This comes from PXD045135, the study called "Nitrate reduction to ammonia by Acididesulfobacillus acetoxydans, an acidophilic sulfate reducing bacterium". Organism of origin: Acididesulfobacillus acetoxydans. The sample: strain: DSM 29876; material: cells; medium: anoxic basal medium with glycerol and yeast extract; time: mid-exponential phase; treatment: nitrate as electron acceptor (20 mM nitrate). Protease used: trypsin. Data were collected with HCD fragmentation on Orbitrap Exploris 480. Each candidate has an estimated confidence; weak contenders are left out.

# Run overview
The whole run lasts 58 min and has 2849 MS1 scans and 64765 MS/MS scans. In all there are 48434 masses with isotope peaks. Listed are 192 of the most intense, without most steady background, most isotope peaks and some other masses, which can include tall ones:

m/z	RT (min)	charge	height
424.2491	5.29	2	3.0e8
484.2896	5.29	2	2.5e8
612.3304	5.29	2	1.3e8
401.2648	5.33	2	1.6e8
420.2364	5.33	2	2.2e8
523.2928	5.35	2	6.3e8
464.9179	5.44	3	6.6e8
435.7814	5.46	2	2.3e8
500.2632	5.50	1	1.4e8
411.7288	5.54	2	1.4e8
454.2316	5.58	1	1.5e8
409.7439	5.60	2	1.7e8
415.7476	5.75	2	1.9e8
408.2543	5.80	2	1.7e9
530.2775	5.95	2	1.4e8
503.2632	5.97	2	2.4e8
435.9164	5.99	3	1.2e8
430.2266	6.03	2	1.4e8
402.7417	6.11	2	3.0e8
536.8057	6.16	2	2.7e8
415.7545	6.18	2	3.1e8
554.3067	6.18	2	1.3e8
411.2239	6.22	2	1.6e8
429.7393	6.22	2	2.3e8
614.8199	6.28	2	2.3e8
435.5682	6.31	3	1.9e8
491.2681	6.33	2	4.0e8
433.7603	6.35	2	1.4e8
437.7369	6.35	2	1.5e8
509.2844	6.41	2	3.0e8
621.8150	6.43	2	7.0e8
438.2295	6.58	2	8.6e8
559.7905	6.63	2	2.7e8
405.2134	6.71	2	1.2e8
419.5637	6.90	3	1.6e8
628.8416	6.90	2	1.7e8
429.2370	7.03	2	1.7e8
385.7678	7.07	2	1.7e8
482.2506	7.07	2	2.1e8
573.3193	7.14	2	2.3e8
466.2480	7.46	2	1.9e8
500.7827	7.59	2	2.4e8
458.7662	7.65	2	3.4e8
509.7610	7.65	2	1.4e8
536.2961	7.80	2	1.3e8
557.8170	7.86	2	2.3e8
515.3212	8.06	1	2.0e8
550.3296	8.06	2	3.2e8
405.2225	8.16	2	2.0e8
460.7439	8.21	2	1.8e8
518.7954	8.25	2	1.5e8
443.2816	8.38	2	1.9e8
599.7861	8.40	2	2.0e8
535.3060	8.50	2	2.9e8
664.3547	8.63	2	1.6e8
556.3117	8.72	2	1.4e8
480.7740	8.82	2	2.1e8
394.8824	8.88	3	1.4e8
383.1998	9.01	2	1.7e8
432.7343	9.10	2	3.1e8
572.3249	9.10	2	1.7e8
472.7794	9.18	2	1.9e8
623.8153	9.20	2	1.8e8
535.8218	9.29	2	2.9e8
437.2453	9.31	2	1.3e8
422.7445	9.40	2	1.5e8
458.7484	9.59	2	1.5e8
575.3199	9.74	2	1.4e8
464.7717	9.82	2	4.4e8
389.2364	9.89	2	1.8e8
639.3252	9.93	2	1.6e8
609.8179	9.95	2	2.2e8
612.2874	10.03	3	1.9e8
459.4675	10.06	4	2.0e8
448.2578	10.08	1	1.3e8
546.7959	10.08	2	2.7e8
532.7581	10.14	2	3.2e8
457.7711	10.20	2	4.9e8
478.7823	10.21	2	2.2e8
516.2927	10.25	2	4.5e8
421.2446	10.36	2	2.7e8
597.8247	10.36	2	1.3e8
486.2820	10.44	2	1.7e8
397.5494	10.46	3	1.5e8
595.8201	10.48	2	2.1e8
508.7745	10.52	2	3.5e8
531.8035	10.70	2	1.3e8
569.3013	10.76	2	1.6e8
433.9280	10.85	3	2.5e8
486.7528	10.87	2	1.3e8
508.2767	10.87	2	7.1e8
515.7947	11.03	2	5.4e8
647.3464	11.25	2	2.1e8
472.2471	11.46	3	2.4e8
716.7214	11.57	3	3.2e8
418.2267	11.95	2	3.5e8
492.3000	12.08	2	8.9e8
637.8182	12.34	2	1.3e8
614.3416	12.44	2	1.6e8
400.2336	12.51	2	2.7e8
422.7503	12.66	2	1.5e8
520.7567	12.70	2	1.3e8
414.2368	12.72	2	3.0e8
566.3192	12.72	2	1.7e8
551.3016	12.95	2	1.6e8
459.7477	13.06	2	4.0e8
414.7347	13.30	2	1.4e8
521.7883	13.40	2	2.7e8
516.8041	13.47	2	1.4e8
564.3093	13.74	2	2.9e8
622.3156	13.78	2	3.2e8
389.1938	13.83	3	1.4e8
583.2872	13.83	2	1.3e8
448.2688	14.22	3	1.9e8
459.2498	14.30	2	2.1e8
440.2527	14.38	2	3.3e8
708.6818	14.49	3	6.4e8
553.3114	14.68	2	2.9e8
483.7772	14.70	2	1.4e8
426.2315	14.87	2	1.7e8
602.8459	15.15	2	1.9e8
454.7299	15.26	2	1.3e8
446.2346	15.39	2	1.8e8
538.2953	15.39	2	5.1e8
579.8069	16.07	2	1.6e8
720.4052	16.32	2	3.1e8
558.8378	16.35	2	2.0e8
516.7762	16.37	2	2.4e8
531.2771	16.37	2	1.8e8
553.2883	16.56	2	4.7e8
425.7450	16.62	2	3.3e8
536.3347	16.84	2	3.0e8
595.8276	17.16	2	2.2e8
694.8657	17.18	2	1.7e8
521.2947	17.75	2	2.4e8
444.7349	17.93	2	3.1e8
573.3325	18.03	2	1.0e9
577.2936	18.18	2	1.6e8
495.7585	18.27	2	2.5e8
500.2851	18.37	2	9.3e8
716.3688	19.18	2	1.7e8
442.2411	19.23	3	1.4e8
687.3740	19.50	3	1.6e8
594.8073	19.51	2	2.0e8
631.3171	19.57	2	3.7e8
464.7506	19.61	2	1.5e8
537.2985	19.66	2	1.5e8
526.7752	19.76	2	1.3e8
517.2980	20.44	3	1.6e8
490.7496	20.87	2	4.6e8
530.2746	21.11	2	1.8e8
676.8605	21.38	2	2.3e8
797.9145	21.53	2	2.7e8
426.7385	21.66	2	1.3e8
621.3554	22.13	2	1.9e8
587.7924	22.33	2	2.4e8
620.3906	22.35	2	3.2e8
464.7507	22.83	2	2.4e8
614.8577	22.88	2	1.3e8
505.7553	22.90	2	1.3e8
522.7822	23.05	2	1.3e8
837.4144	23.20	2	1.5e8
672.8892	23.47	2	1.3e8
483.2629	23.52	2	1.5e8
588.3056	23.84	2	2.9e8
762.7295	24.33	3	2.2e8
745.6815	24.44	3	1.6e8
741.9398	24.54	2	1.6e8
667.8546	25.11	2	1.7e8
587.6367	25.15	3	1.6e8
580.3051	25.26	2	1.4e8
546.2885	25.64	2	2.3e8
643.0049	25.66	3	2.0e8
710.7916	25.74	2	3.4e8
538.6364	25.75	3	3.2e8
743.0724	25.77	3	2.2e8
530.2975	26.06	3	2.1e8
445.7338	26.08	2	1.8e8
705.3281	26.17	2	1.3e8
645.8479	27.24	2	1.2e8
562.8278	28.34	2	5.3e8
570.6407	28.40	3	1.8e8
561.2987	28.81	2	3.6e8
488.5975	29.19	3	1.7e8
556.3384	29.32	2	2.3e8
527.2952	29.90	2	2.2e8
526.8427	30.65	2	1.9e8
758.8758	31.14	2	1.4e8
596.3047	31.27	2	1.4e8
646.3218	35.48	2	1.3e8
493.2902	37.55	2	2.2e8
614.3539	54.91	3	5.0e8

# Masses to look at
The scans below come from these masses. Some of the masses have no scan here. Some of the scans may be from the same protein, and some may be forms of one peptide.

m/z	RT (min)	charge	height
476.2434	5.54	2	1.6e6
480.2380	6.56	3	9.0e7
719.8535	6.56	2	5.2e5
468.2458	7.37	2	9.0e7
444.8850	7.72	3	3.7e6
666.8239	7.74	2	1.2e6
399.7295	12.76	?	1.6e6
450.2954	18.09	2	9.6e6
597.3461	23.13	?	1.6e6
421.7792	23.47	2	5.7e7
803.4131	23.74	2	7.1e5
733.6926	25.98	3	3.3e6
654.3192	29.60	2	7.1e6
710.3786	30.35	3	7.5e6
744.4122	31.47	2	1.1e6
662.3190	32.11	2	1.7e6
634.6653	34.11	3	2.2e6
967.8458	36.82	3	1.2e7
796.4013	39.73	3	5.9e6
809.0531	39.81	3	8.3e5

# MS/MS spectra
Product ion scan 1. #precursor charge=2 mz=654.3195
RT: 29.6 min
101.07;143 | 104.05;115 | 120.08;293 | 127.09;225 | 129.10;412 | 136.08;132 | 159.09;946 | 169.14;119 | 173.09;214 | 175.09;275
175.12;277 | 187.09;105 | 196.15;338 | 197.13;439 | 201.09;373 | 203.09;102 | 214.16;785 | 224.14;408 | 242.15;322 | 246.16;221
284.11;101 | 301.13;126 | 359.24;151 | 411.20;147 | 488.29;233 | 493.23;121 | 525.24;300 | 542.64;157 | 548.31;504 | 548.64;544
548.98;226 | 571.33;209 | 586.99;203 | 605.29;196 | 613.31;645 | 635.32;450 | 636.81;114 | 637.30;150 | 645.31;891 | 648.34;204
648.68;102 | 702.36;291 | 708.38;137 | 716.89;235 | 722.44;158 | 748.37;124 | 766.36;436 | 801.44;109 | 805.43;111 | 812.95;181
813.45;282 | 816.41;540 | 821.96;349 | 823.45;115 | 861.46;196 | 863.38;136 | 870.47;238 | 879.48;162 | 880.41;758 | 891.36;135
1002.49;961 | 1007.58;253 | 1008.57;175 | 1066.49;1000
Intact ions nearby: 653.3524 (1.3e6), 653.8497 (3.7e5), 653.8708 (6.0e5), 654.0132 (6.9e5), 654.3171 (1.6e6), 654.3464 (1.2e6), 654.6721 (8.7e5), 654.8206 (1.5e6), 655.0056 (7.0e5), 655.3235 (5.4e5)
Sequence: QLWNMM(ox)ELAR
Confidence: 98%
From: succinate dehydrogenase (DEACI_2530, A0A8S0X5Q6)
Peak annotations: a_1+ 101.07 | imm. M 104.05 | imm. W 159.09 | y_1+ 175.12 | a_2+ 214.16 | b_2-H2O+ 224.14 | b_2+ 242.15 | y_2+ 246.16 | internal WN 301.13 | y_3+ 359.24 | b_3-NH3+ 411.20 | y_4+ 488.29 | y_5-CH4SO+ 571.33 | y_5+ 635.32 | precursor-H2O++ 645.31 | y_6-CH4SO+ 702.36 | y_6+ 766.36 | y_7-CH4SO+ 816.41 | y_7-NH3+ 863.38 | y_7+ 880.41 | y_8-CH4SO+ 1002.49 | y_8+ 1066.49

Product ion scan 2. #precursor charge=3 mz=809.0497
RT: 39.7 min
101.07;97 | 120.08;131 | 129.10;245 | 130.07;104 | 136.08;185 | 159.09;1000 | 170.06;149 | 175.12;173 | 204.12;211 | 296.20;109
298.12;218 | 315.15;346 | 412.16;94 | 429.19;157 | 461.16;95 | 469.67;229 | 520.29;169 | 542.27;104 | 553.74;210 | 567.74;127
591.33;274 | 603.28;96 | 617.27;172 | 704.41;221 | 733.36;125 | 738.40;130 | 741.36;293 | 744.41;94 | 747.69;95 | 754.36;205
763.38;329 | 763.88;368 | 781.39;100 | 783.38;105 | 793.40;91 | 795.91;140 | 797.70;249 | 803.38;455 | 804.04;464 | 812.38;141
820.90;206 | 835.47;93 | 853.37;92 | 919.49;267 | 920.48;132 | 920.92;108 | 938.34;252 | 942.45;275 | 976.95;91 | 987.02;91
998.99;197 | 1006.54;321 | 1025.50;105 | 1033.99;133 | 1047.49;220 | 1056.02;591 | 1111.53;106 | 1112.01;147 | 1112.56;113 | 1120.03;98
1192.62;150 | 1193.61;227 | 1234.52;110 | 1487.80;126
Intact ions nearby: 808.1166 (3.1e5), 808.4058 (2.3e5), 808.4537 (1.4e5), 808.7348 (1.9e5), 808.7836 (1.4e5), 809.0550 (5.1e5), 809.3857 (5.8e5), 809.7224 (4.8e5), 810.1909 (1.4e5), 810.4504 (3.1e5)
Sequence: WQNIGADDPVVWSSQIAPFTR plus a calcium ion in place of two protons (+37.947 Da), site not determined
Confidence: 90%
From: succinate dehydrogenase (DEACI_2530, A0A8S0X5Q6)
Peak annotations: imm. Q 101.07 | imm. F 120.08 | imm. W 159.09 | y_1+ 175.12 | b_2-NH3+ 298.12 | b_2+ 315.15 | b_3-NH3+ 412.16 | b_3+ 429.19 | y_4+ 520.29 | b_4+ 542.27 | y_5+ 591.33 | y_6+ 704.41 | y_13++ 744.41 | precursor-NH3+++ 803.38 | y_14-NH3++ 812.38 | y_14++ 820.90 | y_8+ 919.49 | b_8+ 938.34 | y_17++ 942.45 | y_18++ 998.99 | y_9+ 1006.54 | y_19-NH3++ 1047.49 | y_19++ 1056.02 | y_20-NH3++ 1111.53 | y_20++ 1120.03 | y_10+ 1192.62 | y_13+ 1487.80

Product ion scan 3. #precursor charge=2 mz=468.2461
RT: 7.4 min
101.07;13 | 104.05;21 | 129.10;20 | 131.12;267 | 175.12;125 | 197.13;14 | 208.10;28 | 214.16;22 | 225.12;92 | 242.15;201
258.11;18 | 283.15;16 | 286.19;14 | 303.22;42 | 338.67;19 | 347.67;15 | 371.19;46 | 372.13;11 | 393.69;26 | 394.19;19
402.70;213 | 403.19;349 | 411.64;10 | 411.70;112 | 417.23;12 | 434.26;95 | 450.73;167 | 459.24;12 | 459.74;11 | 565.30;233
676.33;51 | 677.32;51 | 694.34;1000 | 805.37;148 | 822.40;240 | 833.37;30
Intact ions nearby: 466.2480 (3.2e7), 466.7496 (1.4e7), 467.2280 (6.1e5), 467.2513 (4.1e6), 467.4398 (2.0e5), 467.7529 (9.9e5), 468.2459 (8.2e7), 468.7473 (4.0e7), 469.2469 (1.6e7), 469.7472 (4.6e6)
Sequence: LQEMMKR
Confidence: 99%
From: succinate dehydrogenase (DEACI_2530, A0A8S0X5Q6)
Peak annotations: imm. Q 101.07 | imm. M 104.05 | y_1+ 175.12 | a_2+ 214.16 | b_2-NH3+ 225.12 | b_2+ 242.15 | internal QE 258.11 | y_4++ 283.15 | y_2-NH3+ 286.19 | y_2+ 303.22 | y_5-H2O++ 338.67 | y_5++ 347.67 | b_3+ 371.19 | y_6-H2O++ 402.70 | y_6-NH3++ 403.19 | y_6++ 411.70 | y_3-NH3+ 417.23 | y_3+ 434.26 | precursor-H2O++ 459.24 | precursor-NH3++ 459.74 | y_4+ 565.30 | y_5-H2O+ 676.33 | y_5-NH3+ 677.32 | y_5+ 694.34 | y_6-NH3+ 805.37 | y_6+ 822.40

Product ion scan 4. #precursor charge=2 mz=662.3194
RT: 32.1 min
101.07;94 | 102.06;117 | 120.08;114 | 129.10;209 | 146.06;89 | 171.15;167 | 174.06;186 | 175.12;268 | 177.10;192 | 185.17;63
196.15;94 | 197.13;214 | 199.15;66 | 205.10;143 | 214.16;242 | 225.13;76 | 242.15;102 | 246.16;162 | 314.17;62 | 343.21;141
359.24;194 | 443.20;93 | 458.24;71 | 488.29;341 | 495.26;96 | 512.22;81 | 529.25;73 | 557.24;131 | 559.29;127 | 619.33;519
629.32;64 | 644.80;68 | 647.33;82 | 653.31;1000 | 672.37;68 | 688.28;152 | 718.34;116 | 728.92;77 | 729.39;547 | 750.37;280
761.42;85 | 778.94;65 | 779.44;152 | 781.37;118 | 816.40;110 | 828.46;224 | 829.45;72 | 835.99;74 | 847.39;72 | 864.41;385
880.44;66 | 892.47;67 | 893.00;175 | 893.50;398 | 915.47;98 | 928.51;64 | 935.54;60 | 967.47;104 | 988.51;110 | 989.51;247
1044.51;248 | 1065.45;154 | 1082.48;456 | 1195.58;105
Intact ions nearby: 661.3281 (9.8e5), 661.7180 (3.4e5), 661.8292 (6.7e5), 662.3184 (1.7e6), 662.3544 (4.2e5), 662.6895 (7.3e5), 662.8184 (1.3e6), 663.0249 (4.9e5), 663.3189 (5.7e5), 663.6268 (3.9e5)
Relative to scan 1, the neutral mass is about 16.00 Da heavier. The peaks in common include that scan's b_2+, y_1+, y_2+, y_3+ and y_4+. Moved by the same mass: scan 1's y_8+ to 1082.48.
Sequence: QLWNM(ox)M(ox)ELAR
Confidence: 50%
Next best: QLW(ox)NM(ox)MELAR - 45%
From: succinate dehydrogenase (DEACI_2530, A0A8S0X5Q6)
Peak annotations, assuming the first: a_1+ 101.07 | imm. E 102.06 | y_1+ 175.12 | a_2+ 214.16 | b_2-NH3+ 225.13 | b_2+ 242.15 | y_2+ 246.16 | internal ELA 314.17 | y_3+ 359.24 | y_4+ 488.29 | precursor-H2O++ 653.31 | y_8-NH3+ 1065.45 | y_8+ 1082.48 | y_9+ 1195.58

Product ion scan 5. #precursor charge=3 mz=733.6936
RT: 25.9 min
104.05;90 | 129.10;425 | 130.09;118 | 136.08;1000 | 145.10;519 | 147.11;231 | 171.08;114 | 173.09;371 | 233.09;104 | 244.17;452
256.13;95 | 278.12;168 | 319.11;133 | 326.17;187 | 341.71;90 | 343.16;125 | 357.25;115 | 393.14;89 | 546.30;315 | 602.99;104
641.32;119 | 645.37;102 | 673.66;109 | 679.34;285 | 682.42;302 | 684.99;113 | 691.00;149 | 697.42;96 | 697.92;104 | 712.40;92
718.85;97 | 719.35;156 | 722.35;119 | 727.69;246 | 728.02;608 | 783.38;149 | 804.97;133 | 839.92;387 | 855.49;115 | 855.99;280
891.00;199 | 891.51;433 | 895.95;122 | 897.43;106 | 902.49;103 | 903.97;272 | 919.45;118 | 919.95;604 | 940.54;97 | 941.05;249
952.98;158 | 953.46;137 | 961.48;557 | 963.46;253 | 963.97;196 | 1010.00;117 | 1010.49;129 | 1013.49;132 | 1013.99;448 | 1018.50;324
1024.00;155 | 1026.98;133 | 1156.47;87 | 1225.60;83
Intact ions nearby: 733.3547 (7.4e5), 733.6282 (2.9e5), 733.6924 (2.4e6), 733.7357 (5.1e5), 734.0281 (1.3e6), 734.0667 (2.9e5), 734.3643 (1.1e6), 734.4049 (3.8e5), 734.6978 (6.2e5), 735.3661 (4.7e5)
Sequence: YNDKLEETDRRLQEMMK
Confidence: 99%
From: succinate dehydrogenase (DEACI_2530, A0A8S0X5Q6)
Peak annotations: imm. M 104.05 | y_1-H2O+ 129.10 | y_1-NH3+ 130.09 | imm. Y 136.08 | y_1+ 147.11 | b_2+ 278.12 | b_3+ 393.14 | y_8++ 546.30 | y_15+++ 641.32 | y_16+++ 679.34 | y_11++ 718.85 | y_11++ M+1 719.35 | precursor-H2O+++ 727.69 | precursor-NH3+++ 728.02 | y_12++ 783.38 | y_13++ 839.92 | b_14++ 895.95 | y_14++ 903.97 | y_15-NH3++ 952.98 | y_15++ 961.48 | y_16-NH3++ 1010.00 | y_16++ 1018.50 | b_16++ 1026.98

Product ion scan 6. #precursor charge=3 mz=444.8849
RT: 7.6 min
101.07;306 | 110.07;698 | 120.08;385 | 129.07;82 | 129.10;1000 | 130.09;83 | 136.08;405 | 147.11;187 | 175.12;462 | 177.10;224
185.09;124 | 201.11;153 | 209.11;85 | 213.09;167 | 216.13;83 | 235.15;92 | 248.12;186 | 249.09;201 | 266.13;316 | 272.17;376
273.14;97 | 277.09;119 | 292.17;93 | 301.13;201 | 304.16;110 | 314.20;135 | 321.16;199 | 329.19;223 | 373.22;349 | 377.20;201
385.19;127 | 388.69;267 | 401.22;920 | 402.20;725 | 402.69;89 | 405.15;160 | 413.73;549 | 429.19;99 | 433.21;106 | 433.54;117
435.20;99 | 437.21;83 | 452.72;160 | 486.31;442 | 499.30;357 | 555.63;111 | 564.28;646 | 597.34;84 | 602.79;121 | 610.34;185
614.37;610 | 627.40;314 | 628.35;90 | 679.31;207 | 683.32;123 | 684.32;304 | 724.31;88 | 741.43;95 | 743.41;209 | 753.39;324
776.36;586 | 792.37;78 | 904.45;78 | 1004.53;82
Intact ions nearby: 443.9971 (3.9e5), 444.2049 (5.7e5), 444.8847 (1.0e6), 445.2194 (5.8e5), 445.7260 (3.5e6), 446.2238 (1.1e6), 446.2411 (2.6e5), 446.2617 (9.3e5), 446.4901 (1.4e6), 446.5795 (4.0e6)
Sequence: GAHYKPDYPER
Confidence: 99%
From: succinate dehydrogenase (DEACI_2530, A0A8S0X5Q6)
Peak annotations: a_2+ 101.07 | imm. H 110.07 | b_2+ 129.07 | imm. Y 136.08 | y_1+ 175.12 | y_3++ 201.11 | b_3-H2O+ 248.12 | b_3+ 266.13 | y_2+ 304.16 | b_7++ 385.19 | y_6++ 388.69 | y_3+ 401.22 | y_9+++ 402.20 | b_4+ 429.19 | y_4+ 564.28 | y_9++ 602.79 | y_5+ 679.31 | y_6+ 776.36 | y_7+ 904.45

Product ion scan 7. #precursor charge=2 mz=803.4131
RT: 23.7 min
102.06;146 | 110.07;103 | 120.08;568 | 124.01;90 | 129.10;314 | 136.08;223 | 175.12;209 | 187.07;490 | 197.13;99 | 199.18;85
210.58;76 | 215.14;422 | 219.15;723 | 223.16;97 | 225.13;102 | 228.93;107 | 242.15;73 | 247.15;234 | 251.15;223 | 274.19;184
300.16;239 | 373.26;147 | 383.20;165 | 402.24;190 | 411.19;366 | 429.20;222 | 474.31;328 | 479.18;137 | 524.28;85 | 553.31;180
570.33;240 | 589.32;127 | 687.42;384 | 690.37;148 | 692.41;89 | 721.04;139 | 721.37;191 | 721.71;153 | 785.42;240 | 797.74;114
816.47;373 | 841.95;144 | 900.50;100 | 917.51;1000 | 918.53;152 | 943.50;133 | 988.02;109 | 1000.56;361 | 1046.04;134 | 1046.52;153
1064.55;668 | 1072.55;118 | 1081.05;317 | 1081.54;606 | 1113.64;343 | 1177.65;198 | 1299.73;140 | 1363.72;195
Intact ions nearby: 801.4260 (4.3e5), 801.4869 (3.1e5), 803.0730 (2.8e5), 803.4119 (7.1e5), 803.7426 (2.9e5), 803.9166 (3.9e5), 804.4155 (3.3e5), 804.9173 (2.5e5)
Sequence: ELGELM(ox)TENVTVVR
Confidence: 99%
From: succinate dehydrogenase (DEACI_2530, A0A8S0X5Q6)
Peak annotations: a_1+ 102.06 | y_1+ 175.12 | a_2+ 215.14 | b_2-H2O+ 225.13 | y_2+ 274.19 | b_3+ 300.16 | y_3+ 373.26 | b_4-H2O+ 411.19 | b_4+ 429.20 | y_4+ 474.31 | b_5-H2O+ 524.28 | y_10++ 589.32 | y_6+ 687.42 | y_7+ 816.47 | y_8-NH3+ 900.50 | y_8+ 917.51 | y_9-CH4SO+ 1000.56 | y_9+ 1064.55 | y_10-CH4SO+ 1113.64 | y_10+ 1177.65 | y_12+ 1363.72

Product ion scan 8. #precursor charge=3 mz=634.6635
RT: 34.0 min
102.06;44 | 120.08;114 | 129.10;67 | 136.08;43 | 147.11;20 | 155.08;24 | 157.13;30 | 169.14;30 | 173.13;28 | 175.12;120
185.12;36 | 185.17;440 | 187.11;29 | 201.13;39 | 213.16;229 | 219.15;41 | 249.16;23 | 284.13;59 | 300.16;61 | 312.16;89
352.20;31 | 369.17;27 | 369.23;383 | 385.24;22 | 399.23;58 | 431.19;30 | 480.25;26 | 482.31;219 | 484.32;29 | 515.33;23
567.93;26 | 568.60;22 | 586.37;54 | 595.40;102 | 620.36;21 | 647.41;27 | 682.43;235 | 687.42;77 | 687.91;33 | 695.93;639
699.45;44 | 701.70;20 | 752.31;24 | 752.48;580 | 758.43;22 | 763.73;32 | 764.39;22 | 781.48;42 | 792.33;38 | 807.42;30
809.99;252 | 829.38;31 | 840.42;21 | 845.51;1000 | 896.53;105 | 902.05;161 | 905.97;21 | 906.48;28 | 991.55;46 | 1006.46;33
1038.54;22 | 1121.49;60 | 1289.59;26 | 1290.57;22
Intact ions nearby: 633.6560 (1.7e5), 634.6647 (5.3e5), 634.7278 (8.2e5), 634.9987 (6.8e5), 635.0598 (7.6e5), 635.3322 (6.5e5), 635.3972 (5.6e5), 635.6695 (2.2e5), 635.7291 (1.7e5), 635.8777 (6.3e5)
Sequence: GPEFSYEPVDVSLIPPR
Confidence: 99%
From: succinate dehydrogenase (DEACI_2530, A0A8S0X5Q6)
Peak annotations: imm. E 102.06 | imm. F 120.08 | imm. Y 136.08 | b_2+ 155.08 | y_1+ 175.12 | y_3++ 185.12 | b_3+ 284.13 | internal PVD 312.16 | y_3-NH3+ 352.20 | y_3+ 369.23 | b_4+ 431.19 | y_4+ 482.31 | y_5+ 595.40 | y_6+ 682.43 | b_7-H2O+ 792.33 | y_8+ 896.53 | b_9+ 1006.46 | b_10+ 1121.49

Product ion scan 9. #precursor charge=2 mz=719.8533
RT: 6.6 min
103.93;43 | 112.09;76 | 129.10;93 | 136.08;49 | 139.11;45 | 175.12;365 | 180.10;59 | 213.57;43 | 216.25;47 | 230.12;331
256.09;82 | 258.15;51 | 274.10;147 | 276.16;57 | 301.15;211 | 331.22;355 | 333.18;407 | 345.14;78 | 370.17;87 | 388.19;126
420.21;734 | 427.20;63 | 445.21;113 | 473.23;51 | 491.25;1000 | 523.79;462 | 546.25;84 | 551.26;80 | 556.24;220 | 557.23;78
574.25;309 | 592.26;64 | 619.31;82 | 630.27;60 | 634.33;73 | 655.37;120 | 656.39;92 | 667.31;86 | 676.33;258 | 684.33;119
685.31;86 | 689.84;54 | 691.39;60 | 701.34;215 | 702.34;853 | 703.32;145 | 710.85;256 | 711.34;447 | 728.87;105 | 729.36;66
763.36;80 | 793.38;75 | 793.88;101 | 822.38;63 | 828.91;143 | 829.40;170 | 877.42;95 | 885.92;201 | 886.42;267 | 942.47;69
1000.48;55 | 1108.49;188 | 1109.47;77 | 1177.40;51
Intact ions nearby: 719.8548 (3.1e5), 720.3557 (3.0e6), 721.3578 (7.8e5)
Sequence: YNDKLEETDRR
Confidence: 99%
From: succinate dehydrogenase (DEACI_2530, A0A8S0X5Q6)
Peak annotations: imm. R-NH3 112.09 | imm. Y 136.08 | y_1+ 175.12 | y_2+ 331.22 | internal LEET 473.23 | y_8++ 523.79 | b_5+ 634.33 | y_5+ 676.33 | precursor-H2O++ 710.85 | precursor-NH3++ 711.34 | b_6+ 763.36 | b_9+ 1108.49

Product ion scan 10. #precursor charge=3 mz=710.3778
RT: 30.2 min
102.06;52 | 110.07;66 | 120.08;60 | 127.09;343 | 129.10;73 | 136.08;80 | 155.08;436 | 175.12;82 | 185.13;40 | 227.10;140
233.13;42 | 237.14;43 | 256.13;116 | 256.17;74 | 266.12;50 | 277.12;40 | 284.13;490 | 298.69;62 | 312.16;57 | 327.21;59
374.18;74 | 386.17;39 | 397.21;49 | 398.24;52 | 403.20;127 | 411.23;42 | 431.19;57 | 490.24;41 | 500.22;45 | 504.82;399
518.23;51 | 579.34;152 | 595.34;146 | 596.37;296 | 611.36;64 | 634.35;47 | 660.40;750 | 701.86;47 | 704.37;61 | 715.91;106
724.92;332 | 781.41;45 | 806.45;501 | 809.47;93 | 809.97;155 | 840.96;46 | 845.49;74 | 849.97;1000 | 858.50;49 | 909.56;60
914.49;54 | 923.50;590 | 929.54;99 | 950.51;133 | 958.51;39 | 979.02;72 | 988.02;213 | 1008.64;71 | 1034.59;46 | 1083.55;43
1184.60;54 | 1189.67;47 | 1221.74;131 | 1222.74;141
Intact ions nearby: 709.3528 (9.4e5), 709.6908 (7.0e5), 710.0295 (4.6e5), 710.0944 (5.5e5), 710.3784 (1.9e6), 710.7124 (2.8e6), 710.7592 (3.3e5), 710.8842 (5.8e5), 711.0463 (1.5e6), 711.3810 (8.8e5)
Relative to scan 8, this peptide measures about 227.14 Da heavier. Shared peaks include that scan's b_2+, b_3+, b_4+ and y_1+. Shifted by that mass, divided by the ion's charge: that scan's y_3+ to 596.37 (y_5+ here), y_3++ to 298.69 (y_5++ here), y_6+ to 909.56 (y_8+ here).
Sequence: GPEFSYEPVDVSLIPPRAR
Confidence: 99%
From: succinate dehydrogenase (DEACI_2530, A0A8S0X5Q6)
Peak annotations: imm. E 102.06 | imm. F 120.08 | a_2+ 127.09 | imm. Y 136.08 | b_2+ 155.08 | y_1+ 175.12 | internal PE 227.10 | a_3+ 256.13 | b_3-H2O+ 266.12 | internal EF 277.12 | b_3+ 284.13 | y_5++ 298.69 | internal PVD 312.16 | internal PEF 374.18 | a_4+ 403.20 | internal PVDV 411.23 | b_4+ 431.19 | a_5+ 490.24 | b_5-H2O+ 500.22 | y_9++ 504.82 | b_5+ 518.23 | y_5-NH3+ 579.34 | y_5+ 596.37 | y_12++ 660.40 | precursor-H2O+++ 704.37 | y_13-H2O++ 715.91 | y_13++ 724.92 | y_14++ 806.45 | y_15-H2O++ 840.96 | y_15++ 849.97 | y_8+ 909.56 | y_16-H2O++ 914.49 | y_16++ 923.50 | y_17-H2O++ 979.02 | y_17++ 988.02 | y_9+ 1008.64 | y_11+ 1222.74

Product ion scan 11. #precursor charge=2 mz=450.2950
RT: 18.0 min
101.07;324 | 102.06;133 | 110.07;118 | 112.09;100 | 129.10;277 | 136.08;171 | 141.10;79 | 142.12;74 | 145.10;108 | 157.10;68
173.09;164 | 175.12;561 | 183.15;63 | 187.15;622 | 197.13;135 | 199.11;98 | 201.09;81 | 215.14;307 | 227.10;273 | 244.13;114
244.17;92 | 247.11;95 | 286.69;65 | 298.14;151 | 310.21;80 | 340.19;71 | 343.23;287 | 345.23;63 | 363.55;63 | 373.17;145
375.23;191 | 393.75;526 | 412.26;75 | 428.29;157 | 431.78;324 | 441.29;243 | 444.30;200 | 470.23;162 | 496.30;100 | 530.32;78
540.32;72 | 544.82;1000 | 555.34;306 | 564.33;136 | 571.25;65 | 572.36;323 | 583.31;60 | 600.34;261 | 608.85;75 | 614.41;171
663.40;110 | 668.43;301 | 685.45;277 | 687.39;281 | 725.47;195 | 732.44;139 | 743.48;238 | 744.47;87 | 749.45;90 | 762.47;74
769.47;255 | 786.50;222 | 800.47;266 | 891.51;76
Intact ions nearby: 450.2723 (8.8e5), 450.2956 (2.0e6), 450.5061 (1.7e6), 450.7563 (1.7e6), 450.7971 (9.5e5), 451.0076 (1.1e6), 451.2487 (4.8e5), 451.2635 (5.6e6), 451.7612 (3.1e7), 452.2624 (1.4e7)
Sequence: ITLGALRR
Confidence: 98%
From: succinate dehydrogenase (DEACI_2530, A0A8S0X5Q6)
Peak annotations: imm. R-NH3 112.09 | y_1+ 175.12 | a_2+ 187.15 | b_2-H2O+ 197.13 | b_2+ 215.14 | y_5++ 286.69 | b_3-H2O+ 310.21 | y_6++ 343.23 | y_7++ 393.75 | precursor-H2O++ 441.29 | y_5-NH3+ 555.34 | y_5+ 572.36 | y_6-NH3+ 668.43 | y_6+ 685.45 | b_7+ 725.47 | y_7-NH3+ 769.47 | y_7+ 786.50

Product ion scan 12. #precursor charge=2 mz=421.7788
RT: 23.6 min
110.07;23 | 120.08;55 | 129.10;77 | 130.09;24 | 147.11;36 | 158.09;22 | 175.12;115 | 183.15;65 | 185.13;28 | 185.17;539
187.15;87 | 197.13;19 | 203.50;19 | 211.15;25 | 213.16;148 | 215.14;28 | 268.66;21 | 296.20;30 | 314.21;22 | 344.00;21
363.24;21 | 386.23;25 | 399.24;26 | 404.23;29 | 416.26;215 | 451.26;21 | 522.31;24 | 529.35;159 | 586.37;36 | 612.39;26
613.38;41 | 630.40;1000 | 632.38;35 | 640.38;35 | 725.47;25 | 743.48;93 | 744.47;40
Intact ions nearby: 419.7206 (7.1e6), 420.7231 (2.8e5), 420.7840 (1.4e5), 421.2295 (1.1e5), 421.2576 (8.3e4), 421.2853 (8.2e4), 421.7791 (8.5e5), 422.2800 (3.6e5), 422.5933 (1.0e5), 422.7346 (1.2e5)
Sequence: VITLGALR
Confidence: 99%
From: succinate dehydrogenase (DEACI_2530, A0A8S0X5Q6)
Peak annotations: y_1-NH3+ 158.09 | y_1+ 175.12 | a_2+ 185.17 | internal IT-CO 187.15 | internal IT-H2O 197.13 | b_2+ 213.16 | internal IT 215.14 | b_3-H2O+ 296.20 | b_3+ 314.21 | y_7-H2O++ 363.24 | y_4-NH3+ 399.24 | y_4+ 416.26 | y_5+ 529.35 | y_6-H2O+ 612.39 | y_6+ 630.40 | y_7-H2O+ 725.47 | y_7+ 743.48

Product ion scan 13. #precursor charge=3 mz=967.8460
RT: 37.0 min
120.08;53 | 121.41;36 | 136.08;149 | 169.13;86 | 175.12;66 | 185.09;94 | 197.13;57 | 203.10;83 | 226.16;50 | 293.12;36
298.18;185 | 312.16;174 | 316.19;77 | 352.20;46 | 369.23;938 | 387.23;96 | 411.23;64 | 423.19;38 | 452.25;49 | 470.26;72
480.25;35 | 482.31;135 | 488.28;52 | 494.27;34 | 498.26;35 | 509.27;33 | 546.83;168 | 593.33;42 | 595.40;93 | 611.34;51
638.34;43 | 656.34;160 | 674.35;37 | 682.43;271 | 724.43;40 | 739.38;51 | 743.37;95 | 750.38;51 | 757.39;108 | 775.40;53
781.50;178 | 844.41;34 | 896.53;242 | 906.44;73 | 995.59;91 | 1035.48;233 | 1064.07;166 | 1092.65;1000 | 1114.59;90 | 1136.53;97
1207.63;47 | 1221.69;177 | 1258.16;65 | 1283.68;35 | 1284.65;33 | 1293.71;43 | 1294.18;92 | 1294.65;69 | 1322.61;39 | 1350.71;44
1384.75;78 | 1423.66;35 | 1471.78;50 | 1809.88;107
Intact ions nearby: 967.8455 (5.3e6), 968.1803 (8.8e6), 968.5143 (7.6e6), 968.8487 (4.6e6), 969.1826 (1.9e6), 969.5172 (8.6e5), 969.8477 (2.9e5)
Relative to scan 8, this peptide measures about 999.55 Da heavier. The peaks in common include that scan's y_3+, y_4+, y_5+, y_6+ and y_8+. Shifted by that mass: that scan's b_3+ to 1283.68 (b_12+ here).
Sequence: TTLATWTPKGPEFSYEPVDVSLIPPR
Confidence: 99%
From: succinate dehydrogenase (DEACI_2530, A0A8S0X5Q6)
Peak annotations: imm. F 120.08 | imm. Y 136.08 | internal PV-CO 169.13 | b_2-H2O+ 185.09 | internal PV 197.13 | b_2+ 203.10 | internal PK 226.16 | internal YE 293.12 | b_3-H2O+ 298.18 | internal PVD 312.16 | b_3+ 316.19 | y_3-NH3+ 352.20 | y_3+ 369.23 | b_4+ 387.23 | internal PVDV 411.23 | b_5-H2O+ 470.26 | y_4+ 482.31 | b_5+ 488.28 | internal PVDVS 498.26 | internal PKGPE 509.27 | y_10++ 546.83 | y_5+ 595.40 | internal PVDVSL 611.34 | b_6-H2O+ 656.34 | b_6+ 674.35 | y_6+ 682.43 | b_14-H2O++ 750.38 | b_7-H2O+ 757.39 | b_7+ 775.40 | y_7+ 781.50 | y_8+ 896.53 | y_9+ 995.59 | y_19++ 1064.07 | y_10+ 1092.65 | y_20++ 1114.59 | y_21++ 1207.63 | y_11+ 1221.69 | y_22++ 1258.16 | b_12+ 1283.68 | y_12+ 1384.75 | y_13+ 1471.78 | b_16+ 1809.88

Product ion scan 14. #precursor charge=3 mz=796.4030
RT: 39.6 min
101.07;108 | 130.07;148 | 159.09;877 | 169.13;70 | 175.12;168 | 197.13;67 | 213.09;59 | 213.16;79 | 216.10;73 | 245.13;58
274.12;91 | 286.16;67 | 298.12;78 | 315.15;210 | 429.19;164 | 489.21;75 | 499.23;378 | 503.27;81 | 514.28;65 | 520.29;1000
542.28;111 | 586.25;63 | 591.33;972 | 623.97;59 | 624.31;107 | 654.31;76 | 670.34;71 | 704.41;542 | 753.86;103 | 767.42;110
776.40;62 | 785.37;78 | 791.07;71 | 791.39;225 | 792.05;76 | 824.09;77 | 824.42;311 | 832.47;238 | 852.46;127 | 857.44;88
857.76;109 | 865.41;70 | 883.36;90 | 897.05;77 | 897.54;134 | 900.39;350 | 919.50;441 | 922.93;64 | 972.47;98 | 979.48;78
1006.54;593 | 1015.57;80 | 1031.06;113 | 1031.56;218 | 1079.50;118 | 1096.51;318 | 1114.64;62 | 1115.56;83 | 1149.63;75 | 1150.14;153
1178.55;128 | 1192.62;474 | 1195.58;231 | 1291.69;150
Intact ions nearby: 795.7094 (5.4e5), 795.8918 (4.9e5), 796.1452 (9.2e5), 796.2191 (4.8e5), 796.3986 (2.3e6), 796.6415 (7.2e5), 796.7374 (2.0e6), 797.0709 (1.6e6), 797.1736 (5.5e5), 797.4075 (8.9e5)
Compared with scan 2, this peptide measures about 37.94 Da lighter. The peaks in common include scan 2's b_4+, y_1+, y_4+, y_5+, y_6+, y_8+, y_9+ and y_10+. Moved by the same mass: that scan's b_8+ to 900.39.
Sequence: WQNIGADDPVVWSSQIAPFTR
Confidence: 99%
From: succinate dehydrogenase (DEACI_2530, A0A8S0X5Q6)
Peak annotations: imm. Q 101.07 | imm. W 159.09 | internal PV-CO 169.13 | y_1+ 175.12 | internal PV 197.13 | internal DP 213.09 | internal SQ 216.10 | internal PF 245.13 | internal WS 274.12 | internal VW 286.16 | b_2-NH3+ 298.12 | b_2+ 315.15 | b_3+ 429.19 | internal WSSQ 489.21 | y_4-NH3+ 503.27 | a_4+ 514.28 | y_4+ 520.29 | b_4+ 542.28 | y_5+ 591.33 | y_6+ 704.41 | y_7+ 832.47 | b_8-NH3+ 883.36 | b_8+ 900.39 | y_8+ 919.50 | y_9+ 1006.54 | b_10+ 1096.51 | b_11-NH3+ 1178.55 | y_10+ 1192.62 | b_11+ 1195.58 | y_11+ 1291.69

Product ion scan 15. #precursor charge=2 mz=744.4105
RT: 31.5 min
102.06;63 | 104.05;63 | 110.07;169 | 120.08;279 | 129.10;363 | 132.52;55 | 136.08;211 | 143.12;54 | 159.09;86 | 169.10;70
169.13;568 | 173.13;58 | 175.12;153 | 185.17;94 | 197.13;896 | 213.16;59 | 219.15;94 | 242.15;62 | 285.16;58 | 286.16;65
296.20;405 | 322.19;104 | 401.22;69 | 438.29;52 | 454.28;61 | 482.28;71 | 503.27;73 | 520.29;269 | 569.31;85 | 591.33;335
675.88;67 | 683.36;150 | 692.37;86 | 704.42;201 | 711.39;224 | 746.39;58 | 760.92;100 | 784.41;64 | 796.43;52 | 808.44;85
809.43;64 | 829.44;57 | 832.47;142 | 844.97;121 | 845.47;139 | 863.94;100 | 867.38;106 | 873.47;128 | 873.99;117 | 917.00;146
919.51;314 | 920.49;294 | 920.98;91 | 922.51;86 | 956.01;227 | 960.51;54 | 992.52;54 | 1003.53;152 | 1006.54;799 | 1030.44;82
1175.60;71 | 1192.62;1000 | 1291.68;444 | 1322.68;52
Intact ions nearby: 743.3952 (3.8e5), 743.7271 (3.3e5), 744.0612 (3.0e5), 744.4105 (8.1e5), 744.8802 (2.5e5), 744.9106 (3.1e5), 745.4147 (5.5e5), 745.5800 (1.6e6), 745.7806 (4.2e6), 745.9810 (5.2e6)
Compared with scan 14, the neutral mass is about 899.38 Da lighter. The peaks in common include that scan's y_4+, y_5+, y_6+, y_7+, y_8+, y_9+, y_10+ and y_11+. Shifted by that mass: scan 14's b_10+ to 197.13 (b_2+ here), b_11+ to 296.20 (b_3+ here).
Sequence: PVVWSSQIAPFTR
Confidence: 99%
From: succinate dehydrogenase (DEACI_2530, A0A8S0X5Q6)
Peak annotations: imm. F 120.08 | imm. W 159.09 | internal AP 169.10 | a_2+ 169.13 | y_1+ 175.12 | b_2+ 197.13 | internal QI 242.15 | internal VW 286.16 | b_3+ 296.20 | a_4+ 454.28 | b_4+ 482.28 | y_4-NH3+ 503.27 | y_4+ 520.29 | b_5+ 569.31 | y_5+ 591.33 | y_6+ 704.42 | b_7+ 784.41 | y_7+ 832.47 | y_8+ 919.51 | y_9+ 1006.54 | y_10-NH3+ 1175.60 | y_10+ 1192.62 | y_11+ 1291.68

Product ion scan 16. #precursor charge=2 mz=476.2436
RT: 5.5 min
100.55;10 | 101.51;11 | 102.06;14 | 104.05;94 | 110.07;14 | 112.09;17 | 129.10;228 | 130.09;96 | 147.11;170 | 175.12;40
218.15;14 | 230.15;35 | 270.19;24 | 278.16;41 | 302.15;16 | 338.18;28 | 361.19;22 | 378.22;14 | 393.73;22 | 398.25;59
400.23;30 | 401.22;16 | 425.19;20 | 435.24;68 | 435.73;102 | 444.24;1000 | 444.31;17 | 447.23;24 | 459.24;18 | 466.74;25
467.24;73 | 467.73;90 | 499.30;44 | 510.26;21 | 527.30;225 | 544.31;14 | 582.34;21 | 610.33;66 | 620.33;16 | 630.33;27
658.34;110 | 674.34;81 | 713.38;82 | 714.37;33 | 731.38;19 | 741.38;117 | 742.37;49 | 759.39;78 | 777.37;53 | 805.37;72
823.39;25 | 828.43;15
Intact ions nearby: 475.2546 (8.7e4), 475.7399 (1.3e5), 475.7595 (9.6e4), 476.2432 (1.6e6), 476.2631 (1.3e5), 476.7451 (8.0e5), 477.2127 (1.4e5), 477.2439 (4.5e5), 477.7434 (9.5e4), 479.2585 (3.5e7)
Sequence: RLQEM(ox)MK
Confidence: 90%
From: succinate dehydrogenase (DEACI_2530, A0A8S0X5Q6)
Peak annotations: imm. E 102.06 | imm. M 104.05 | imm. R-NH3 112.09 | y_1-H2O+ 129.10 | y_1-NH3+ 130.09 | y_1+ 147.11 | b_2+ 270.19 | y_2+ 278.16 | y_3-CH4SO+ 361.19 | b_3+ 398.25 | y_3+ 425.19 | precursor-CH4SO++ 444.24 | precursor-H2O++ 467.24 | precursor-NH3++ 467.73 | a_4+ 499.30 | b_4-NH3+ 510.26 | b_4+ 527.30 | b_5-CH4SO+ 610.33 | b_5+ 674.34 | y_6-CH4SO+ 731.38 | b_6-CH4SO+ 741.38 | y_6-H2O+ 777.37 | b_6+ 805.37

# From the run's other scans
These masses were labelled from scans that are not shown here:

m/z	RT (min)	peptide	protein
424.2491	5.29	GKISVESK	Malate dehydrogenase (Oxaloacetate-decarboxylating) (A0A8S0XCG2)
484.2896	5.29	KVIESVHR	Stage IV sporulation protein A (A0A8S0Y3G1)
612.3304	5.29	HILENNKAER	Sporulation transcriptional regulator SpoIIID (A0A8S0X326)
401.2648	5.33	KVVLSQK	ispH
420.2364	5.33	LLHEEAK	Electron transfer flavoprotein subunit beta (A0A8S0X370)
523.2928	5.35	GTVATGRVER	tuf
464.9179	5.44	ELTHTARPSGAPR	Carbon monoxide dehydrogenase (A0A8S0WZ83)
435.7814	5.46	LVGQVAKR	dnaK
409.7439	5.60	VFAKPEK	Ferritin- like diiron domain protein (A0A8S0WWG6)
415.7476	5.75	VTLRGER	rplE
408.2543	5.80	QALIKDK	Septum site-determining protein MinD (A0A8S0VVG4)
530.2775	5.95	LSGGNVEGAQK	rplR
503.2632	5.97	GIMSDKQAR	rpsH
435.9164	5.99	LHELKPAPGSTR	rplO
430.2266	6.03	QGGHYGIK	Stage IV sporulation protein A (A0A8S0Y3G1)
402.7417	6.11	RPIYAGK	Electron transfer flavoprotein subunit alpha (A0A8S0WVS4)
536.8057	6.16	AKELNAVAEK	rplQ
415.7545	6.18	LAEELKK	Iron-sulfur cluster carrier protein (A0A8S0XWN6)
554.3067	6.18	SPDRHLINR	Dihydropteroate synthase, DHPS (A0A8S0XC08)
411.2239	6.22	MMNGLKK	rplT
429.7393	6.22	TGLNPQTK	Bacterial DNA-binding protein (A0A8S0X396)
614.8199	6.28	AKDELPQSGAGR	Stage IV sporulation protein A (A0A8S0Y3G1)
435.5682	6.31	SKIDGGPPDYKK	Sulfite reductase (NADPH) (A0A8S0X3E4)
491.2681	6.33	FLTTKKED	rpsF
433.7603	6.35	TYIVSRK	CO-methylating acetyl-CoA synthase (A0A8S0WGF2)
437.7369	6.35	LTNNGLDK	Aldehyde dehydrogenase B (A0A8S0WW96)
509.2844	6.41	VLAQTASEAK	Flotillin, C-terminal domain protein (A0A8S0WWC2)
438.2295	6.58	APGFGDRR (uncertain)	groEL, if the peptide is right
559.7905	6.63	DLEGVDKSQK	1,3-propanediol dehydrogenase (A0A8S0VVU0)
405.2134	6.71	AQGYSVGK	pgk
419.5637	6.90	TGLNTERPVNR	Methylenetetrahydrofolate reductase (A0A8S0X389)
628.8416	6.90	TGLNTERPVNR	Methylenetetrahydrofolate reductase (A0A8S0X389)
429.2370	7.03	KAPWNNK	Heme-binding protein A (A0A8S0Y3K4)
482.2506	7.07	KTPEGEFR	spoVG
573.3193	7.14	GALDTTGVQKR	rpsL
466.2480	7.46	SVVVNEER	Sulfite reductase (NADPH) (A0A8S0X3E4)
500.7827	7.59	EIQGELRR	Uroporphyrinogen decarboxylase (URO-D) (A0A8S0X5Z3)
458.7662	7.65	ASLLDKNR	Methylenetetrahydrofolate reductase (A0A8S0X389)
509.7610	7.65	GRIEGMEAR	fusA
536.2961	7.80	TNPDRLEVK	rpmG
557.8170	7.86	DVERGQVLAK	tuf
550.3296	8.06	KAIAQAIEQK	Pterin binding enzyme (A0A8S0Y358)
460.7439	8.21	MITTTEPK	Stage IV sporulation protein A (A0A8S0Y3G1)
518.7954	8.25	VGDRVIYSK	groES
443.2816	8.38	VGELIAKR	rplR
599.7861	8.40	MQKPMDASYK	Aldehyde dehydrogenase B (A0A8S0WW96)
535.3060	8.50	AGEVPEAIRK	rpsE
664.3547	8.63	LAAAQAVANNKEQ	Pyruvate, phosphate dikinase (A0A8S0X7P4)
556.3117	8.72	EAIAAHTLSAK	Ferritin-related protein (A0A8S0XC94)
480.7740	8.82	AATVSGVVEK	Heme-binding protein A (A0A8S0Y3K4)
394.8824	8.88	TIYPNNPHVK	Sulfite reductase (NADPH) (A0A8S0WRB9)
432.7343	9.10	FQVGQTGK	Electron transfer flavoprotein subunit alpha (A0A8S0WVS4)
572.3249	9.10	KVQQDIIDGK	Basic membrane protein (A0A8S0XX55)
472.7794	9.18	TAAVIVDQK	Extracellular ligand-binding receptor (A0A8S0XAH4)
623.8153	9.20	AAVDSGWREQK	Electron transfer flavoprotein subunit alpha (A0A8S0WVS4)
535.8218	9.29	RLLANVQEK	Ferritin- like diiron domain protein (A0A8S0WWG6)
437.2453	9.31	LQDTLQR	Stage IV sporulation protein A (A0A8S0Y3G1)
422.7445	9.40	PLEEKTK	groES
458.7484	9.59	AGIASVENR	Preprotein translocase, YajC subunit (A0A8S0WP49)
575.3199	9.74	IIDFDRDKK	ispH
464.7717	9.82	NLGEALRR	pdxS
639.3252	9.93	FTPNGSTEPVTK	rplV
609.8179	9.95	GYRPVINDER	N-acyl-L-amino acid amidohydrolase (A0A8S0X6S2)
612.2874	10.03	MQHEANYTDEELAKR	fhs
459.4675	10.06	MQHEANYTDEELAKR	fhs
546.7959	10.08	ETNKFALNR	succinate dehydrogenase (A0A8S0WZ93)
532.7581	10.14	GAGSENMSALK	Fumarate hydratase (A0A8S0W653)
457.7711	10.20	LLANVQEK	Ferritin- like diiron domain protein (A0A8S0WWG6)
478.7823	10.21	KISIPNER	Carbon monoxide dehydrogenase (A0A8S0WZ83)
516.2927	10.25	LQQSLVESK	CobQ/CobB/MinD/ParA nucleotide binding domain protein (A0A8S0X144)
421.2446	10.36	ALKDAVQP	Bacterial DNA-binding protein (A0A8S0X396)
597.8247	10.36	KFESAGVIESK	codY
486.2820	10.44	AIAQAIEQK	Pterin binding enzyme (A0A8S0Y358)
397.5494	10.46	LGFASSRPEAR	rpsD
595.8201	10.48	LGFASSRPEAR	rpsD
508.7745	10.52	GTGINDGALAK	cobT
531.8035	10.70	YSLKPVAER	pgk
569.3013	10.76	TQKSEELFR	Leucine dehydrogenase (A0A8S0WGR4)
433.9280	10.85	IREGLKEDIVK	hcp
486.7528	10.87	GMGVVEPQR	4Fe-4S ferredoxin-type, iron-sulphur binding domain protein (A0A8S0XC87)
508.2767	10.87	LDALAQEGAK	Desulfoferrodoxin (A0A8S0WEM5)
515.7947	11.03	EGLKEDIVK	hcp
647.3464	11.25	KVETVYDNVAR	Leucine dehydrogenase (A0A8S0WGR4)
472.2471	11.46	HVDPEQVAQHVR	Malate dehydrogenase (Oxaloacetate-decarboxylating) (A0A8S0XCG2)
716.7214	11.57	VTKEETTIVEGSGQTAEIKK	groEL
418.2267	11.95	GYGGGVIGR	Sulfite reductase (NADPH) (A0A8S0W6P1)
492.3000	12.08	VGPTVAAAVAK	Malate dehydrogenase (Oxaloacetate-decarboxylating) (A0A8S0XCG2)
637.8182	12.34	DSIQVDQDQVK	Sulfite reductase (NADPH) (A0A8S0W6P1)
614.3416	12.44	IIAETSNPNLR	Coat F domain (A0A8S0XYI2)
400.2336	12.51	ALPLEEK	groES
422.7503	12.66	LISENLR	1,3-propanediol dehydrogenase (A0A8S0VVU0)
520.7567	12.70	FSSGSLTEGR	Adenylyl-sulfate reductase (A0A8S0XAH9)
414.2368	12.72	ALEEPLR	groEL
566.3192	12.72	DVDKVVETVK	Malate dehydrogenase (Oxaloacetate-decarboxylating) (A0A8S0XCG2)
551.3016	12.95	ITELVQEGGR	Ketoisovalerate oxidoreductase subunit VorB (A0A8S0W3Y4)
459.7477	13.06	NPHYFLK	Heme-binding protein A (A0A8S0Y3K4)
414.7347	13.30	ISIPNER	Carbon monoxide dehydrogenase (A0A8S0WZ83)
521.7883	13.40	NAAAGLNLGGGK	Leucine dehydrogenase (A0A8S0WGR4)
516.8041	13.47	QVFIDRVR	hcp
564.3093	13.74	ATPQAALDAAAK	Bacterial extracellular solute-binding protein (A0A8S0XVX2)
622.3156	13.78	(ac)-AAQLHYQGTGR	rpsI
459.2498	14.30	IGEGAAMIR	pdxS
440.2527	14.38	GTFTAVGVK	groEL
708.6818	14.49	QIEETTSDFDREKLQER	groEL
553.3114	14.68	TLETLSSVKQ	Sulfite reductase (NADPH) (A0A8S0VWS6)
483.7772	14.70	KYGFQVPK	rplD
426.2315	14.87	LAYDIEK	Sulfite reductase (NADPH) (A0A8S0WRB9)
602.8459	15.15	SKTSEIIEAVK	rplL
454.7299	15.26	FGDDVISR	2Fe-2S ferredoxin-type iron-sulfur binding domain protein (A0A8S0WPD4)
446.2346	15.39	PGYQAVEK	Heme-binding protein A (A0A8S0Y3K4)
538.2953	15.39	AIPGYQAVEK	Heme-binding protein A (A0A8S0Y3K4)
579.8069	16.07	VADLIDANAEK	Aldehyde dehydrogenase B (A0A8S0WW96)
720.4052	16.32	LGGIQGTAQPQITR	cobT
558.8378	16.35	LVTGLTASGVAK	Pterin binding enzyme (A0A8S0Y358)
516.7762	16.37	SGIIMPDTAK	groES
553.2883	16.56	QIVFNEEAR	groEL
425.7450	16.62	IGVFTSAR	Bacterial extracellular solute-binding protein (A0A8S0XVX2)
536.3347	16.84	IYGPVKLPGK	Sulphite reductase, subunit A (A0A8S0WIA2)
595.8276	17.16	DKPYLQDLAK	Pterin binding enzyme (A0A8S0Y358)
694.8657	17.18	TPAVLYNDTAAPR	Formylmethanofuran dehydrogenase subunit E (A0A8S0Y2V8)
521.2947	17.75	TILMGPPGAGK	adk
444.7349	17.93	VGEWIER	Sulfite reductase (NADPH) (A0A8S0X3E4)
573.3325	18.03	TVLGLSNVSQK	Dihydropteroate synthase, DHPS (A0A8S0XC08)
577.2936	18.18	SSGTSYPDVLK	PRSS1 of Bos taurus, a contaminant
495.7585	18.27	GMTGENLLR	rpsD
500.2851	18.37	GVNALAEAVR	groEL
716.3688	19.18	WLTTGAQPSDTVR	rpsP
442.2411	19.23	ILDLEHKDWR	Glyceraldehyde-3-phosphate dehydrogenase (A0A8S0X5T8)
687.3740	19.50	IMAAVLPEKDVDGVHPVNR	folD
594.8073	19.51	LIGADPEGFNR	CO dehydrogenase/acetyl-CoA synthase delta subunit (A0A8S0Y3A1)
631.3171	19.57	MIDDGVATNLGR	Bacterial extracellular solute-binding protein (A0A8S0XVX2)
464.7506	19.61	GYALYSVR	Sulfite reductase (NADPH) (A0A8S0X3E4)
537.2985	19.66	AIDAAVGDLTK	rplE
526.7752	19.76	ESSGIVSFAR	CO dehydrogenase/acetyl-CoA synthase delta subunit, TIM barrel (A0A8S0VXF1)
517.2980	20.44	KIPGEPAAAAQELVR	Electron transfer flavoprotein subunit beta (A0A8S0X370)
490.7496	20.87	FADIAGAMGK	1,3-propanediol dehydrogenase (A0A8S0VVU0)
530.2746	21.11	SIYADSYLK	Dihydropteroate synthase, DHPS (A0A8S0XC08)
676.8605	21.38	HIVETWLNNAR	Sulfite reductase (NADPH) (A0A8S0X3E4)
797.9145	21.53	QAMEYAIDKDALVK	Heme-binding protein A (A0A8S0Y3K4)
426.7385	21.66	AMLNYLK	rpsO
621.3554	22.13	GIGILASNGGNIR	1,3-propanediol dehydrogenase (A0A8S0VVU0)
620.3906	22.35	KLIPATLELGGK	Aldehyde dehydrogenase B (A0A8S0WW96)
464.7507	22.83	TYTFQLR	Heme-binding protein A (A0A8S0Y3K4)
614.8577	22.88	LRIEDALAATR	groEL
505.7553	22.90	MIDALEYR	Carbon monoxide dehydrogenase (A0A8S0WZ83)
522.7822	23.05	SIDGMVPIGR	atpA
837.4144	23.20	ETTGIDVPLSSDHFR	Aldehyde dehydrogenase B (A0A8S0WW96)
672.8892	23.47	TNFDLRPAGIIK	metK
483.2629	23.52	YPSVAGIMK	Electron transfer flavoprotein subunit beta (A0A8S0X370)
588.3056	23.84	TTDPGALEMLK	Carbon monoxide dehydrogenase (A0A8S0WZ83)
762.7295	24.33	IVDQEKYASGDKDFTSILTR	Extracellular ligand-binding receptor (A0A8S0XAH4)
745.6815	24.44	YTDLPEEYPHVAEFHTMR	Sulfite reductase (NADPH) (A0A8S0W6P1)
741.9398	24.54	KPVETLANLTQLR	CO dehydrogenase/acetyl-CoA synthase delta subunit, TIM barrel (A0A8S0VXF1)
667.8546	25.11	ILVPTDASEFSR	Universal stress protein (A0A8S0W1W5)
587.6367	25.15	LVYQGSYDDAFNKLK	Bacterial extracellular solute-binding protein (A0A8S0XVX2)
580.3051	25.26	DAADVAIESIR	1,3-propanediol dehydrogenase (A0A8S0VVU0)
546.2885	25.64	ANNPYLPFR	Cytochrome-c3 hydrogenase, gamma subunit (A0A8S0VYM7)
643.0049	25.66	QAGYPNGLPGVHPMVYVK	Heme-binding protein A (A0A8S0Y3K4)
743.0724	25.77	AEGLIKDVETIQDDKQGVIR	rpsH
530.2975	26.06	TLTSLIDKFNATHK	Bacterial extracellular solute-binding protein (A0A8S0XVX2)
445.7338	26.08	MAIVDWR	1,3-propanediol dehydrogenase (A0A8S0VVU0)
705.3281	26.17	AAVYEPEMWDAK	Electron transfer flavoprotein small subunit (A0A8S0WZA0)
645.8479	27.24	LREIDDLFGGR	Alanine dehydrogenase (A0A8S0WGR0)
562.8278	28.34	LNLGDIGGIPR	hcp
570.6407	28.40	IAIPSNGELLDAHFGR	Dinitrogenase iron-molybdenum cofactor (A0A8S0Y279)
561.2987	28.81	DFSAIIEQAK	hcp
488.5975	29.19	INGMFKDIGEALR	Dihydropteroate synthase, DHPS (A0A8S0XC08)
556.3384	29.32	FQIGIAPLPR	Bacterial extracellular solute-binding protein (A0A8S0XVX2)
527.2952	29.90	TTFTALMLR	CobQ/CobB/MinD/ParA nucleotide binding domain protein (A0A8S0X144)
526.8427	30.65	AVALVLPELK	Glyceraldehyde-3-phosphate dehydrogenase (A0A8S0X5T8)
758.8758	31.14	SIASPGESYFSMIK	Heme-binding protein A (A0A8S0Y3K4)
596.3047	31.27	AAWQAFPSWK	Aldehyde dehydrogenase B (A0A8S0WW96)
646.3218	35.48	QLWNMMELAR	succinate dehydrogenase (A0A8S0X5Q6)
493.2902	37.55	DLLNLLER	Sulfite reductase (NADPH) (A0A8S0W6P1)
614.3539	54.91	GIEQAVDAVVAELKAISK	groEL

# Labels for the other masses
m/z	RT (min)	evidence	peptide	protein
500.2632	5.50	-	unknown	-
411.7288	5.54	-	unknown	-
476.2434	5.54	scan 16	RLQEM(ox)MK	succinate dehydrogenase (A0A8S0X5Q6)
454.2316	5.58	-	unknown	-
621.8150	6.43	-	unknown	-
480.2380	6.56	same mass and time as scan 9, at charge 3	YNDKLEETDRR	succinate dehydrogenase (A0A8S0X5Q6)
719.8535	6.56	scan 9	YNDKLEETDRR	succinate dehydrogenase (A0A8S0X5Q6)
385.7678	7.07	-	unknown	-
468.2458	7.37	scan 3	LQEMMKR	succinate dehydrogenase (A0A8S0X5Q6)
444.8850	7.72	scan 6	GAHYKPDYPER	succinate dehydrogenase (A0A8S0X5Q6)
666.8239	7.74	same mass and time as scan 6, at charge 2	GAHYKPDYPER	succinate dehydrogenase (A0A8S0X5Q6)
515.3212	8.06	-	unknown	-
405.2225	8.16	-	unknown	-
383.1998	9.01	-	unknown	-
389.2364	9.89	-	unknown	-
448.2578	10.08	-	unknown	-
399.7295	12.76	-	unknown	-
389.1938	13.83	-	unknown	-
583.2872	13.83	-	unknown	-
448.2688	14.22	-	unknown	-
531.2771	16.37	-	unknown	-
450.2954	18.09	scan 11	ITLGALRR	succinate dehydrogenase (A0A8S0X5Q6)
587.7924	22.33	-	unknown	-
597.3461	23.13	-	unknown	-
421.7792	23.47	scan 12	VITLGALR	succinate dehydrogenase (A0A8S0X5Q6)
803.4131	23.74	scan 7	ELGELM(ox)TENVTVVR	succinate dehydrogenase (A0A8S0X5Q6)
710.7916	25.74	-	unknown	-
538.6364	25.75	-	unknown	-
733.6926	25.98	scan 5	YNDKLEETDRRLQEMMK	succinate dehydrogenase (A0A8S0X5Q6)
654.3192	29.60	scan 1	QLWNMM(ox)ELAR	succinate dehydrogenase (A0A8S0X5Q6)
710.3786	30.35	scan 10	GPEFSYEPVDVSLIPPRAR	succinate dehydrogenase (A0A8S0X5Q6)
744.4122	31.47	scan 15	PVVWSSQIAPFTR	succinate dehydrogenase (A0A8S0X5Q6)
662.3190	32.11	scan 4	QLWNM(ox)M(ox)ELAR (site uncertain)	succinate dehydrogenase (A0A8S0X5Q6)
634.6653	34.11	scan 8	GPEFSYEPVDVSLIPPR	succinate dehydrogenase (A0A8S0X5Q6)
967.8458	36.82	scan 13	TTLATWTPKGPEFSYEPVDVSLIPPR	succinate dehydrogenase (A0A8S0X5Q6)
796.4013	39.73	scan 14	WQNIGADDPVVWSSQIAPFTR	succinate dehydrogenase (A0A8S0X5Q6)
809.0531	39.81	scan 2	WQNIGADDPVVWSSQIAPFTR, carrying a calcium ion in place of two protons (+37.947 Da) at an undetermined site	succinate dehydrogenase (A0A8S0X5Q6)

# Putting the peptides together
- Scans 1, 2, 3, 4, 5, 6, 7, 8, 9, 10, 11, 12, 13, 14, 15 and 16: 14 peptides of succinate dehydrogenase (DEACI_2530, A0A8S0X5Q6). These scans cover residues 451-522, 527-537 and 545-572 of its 577 residues.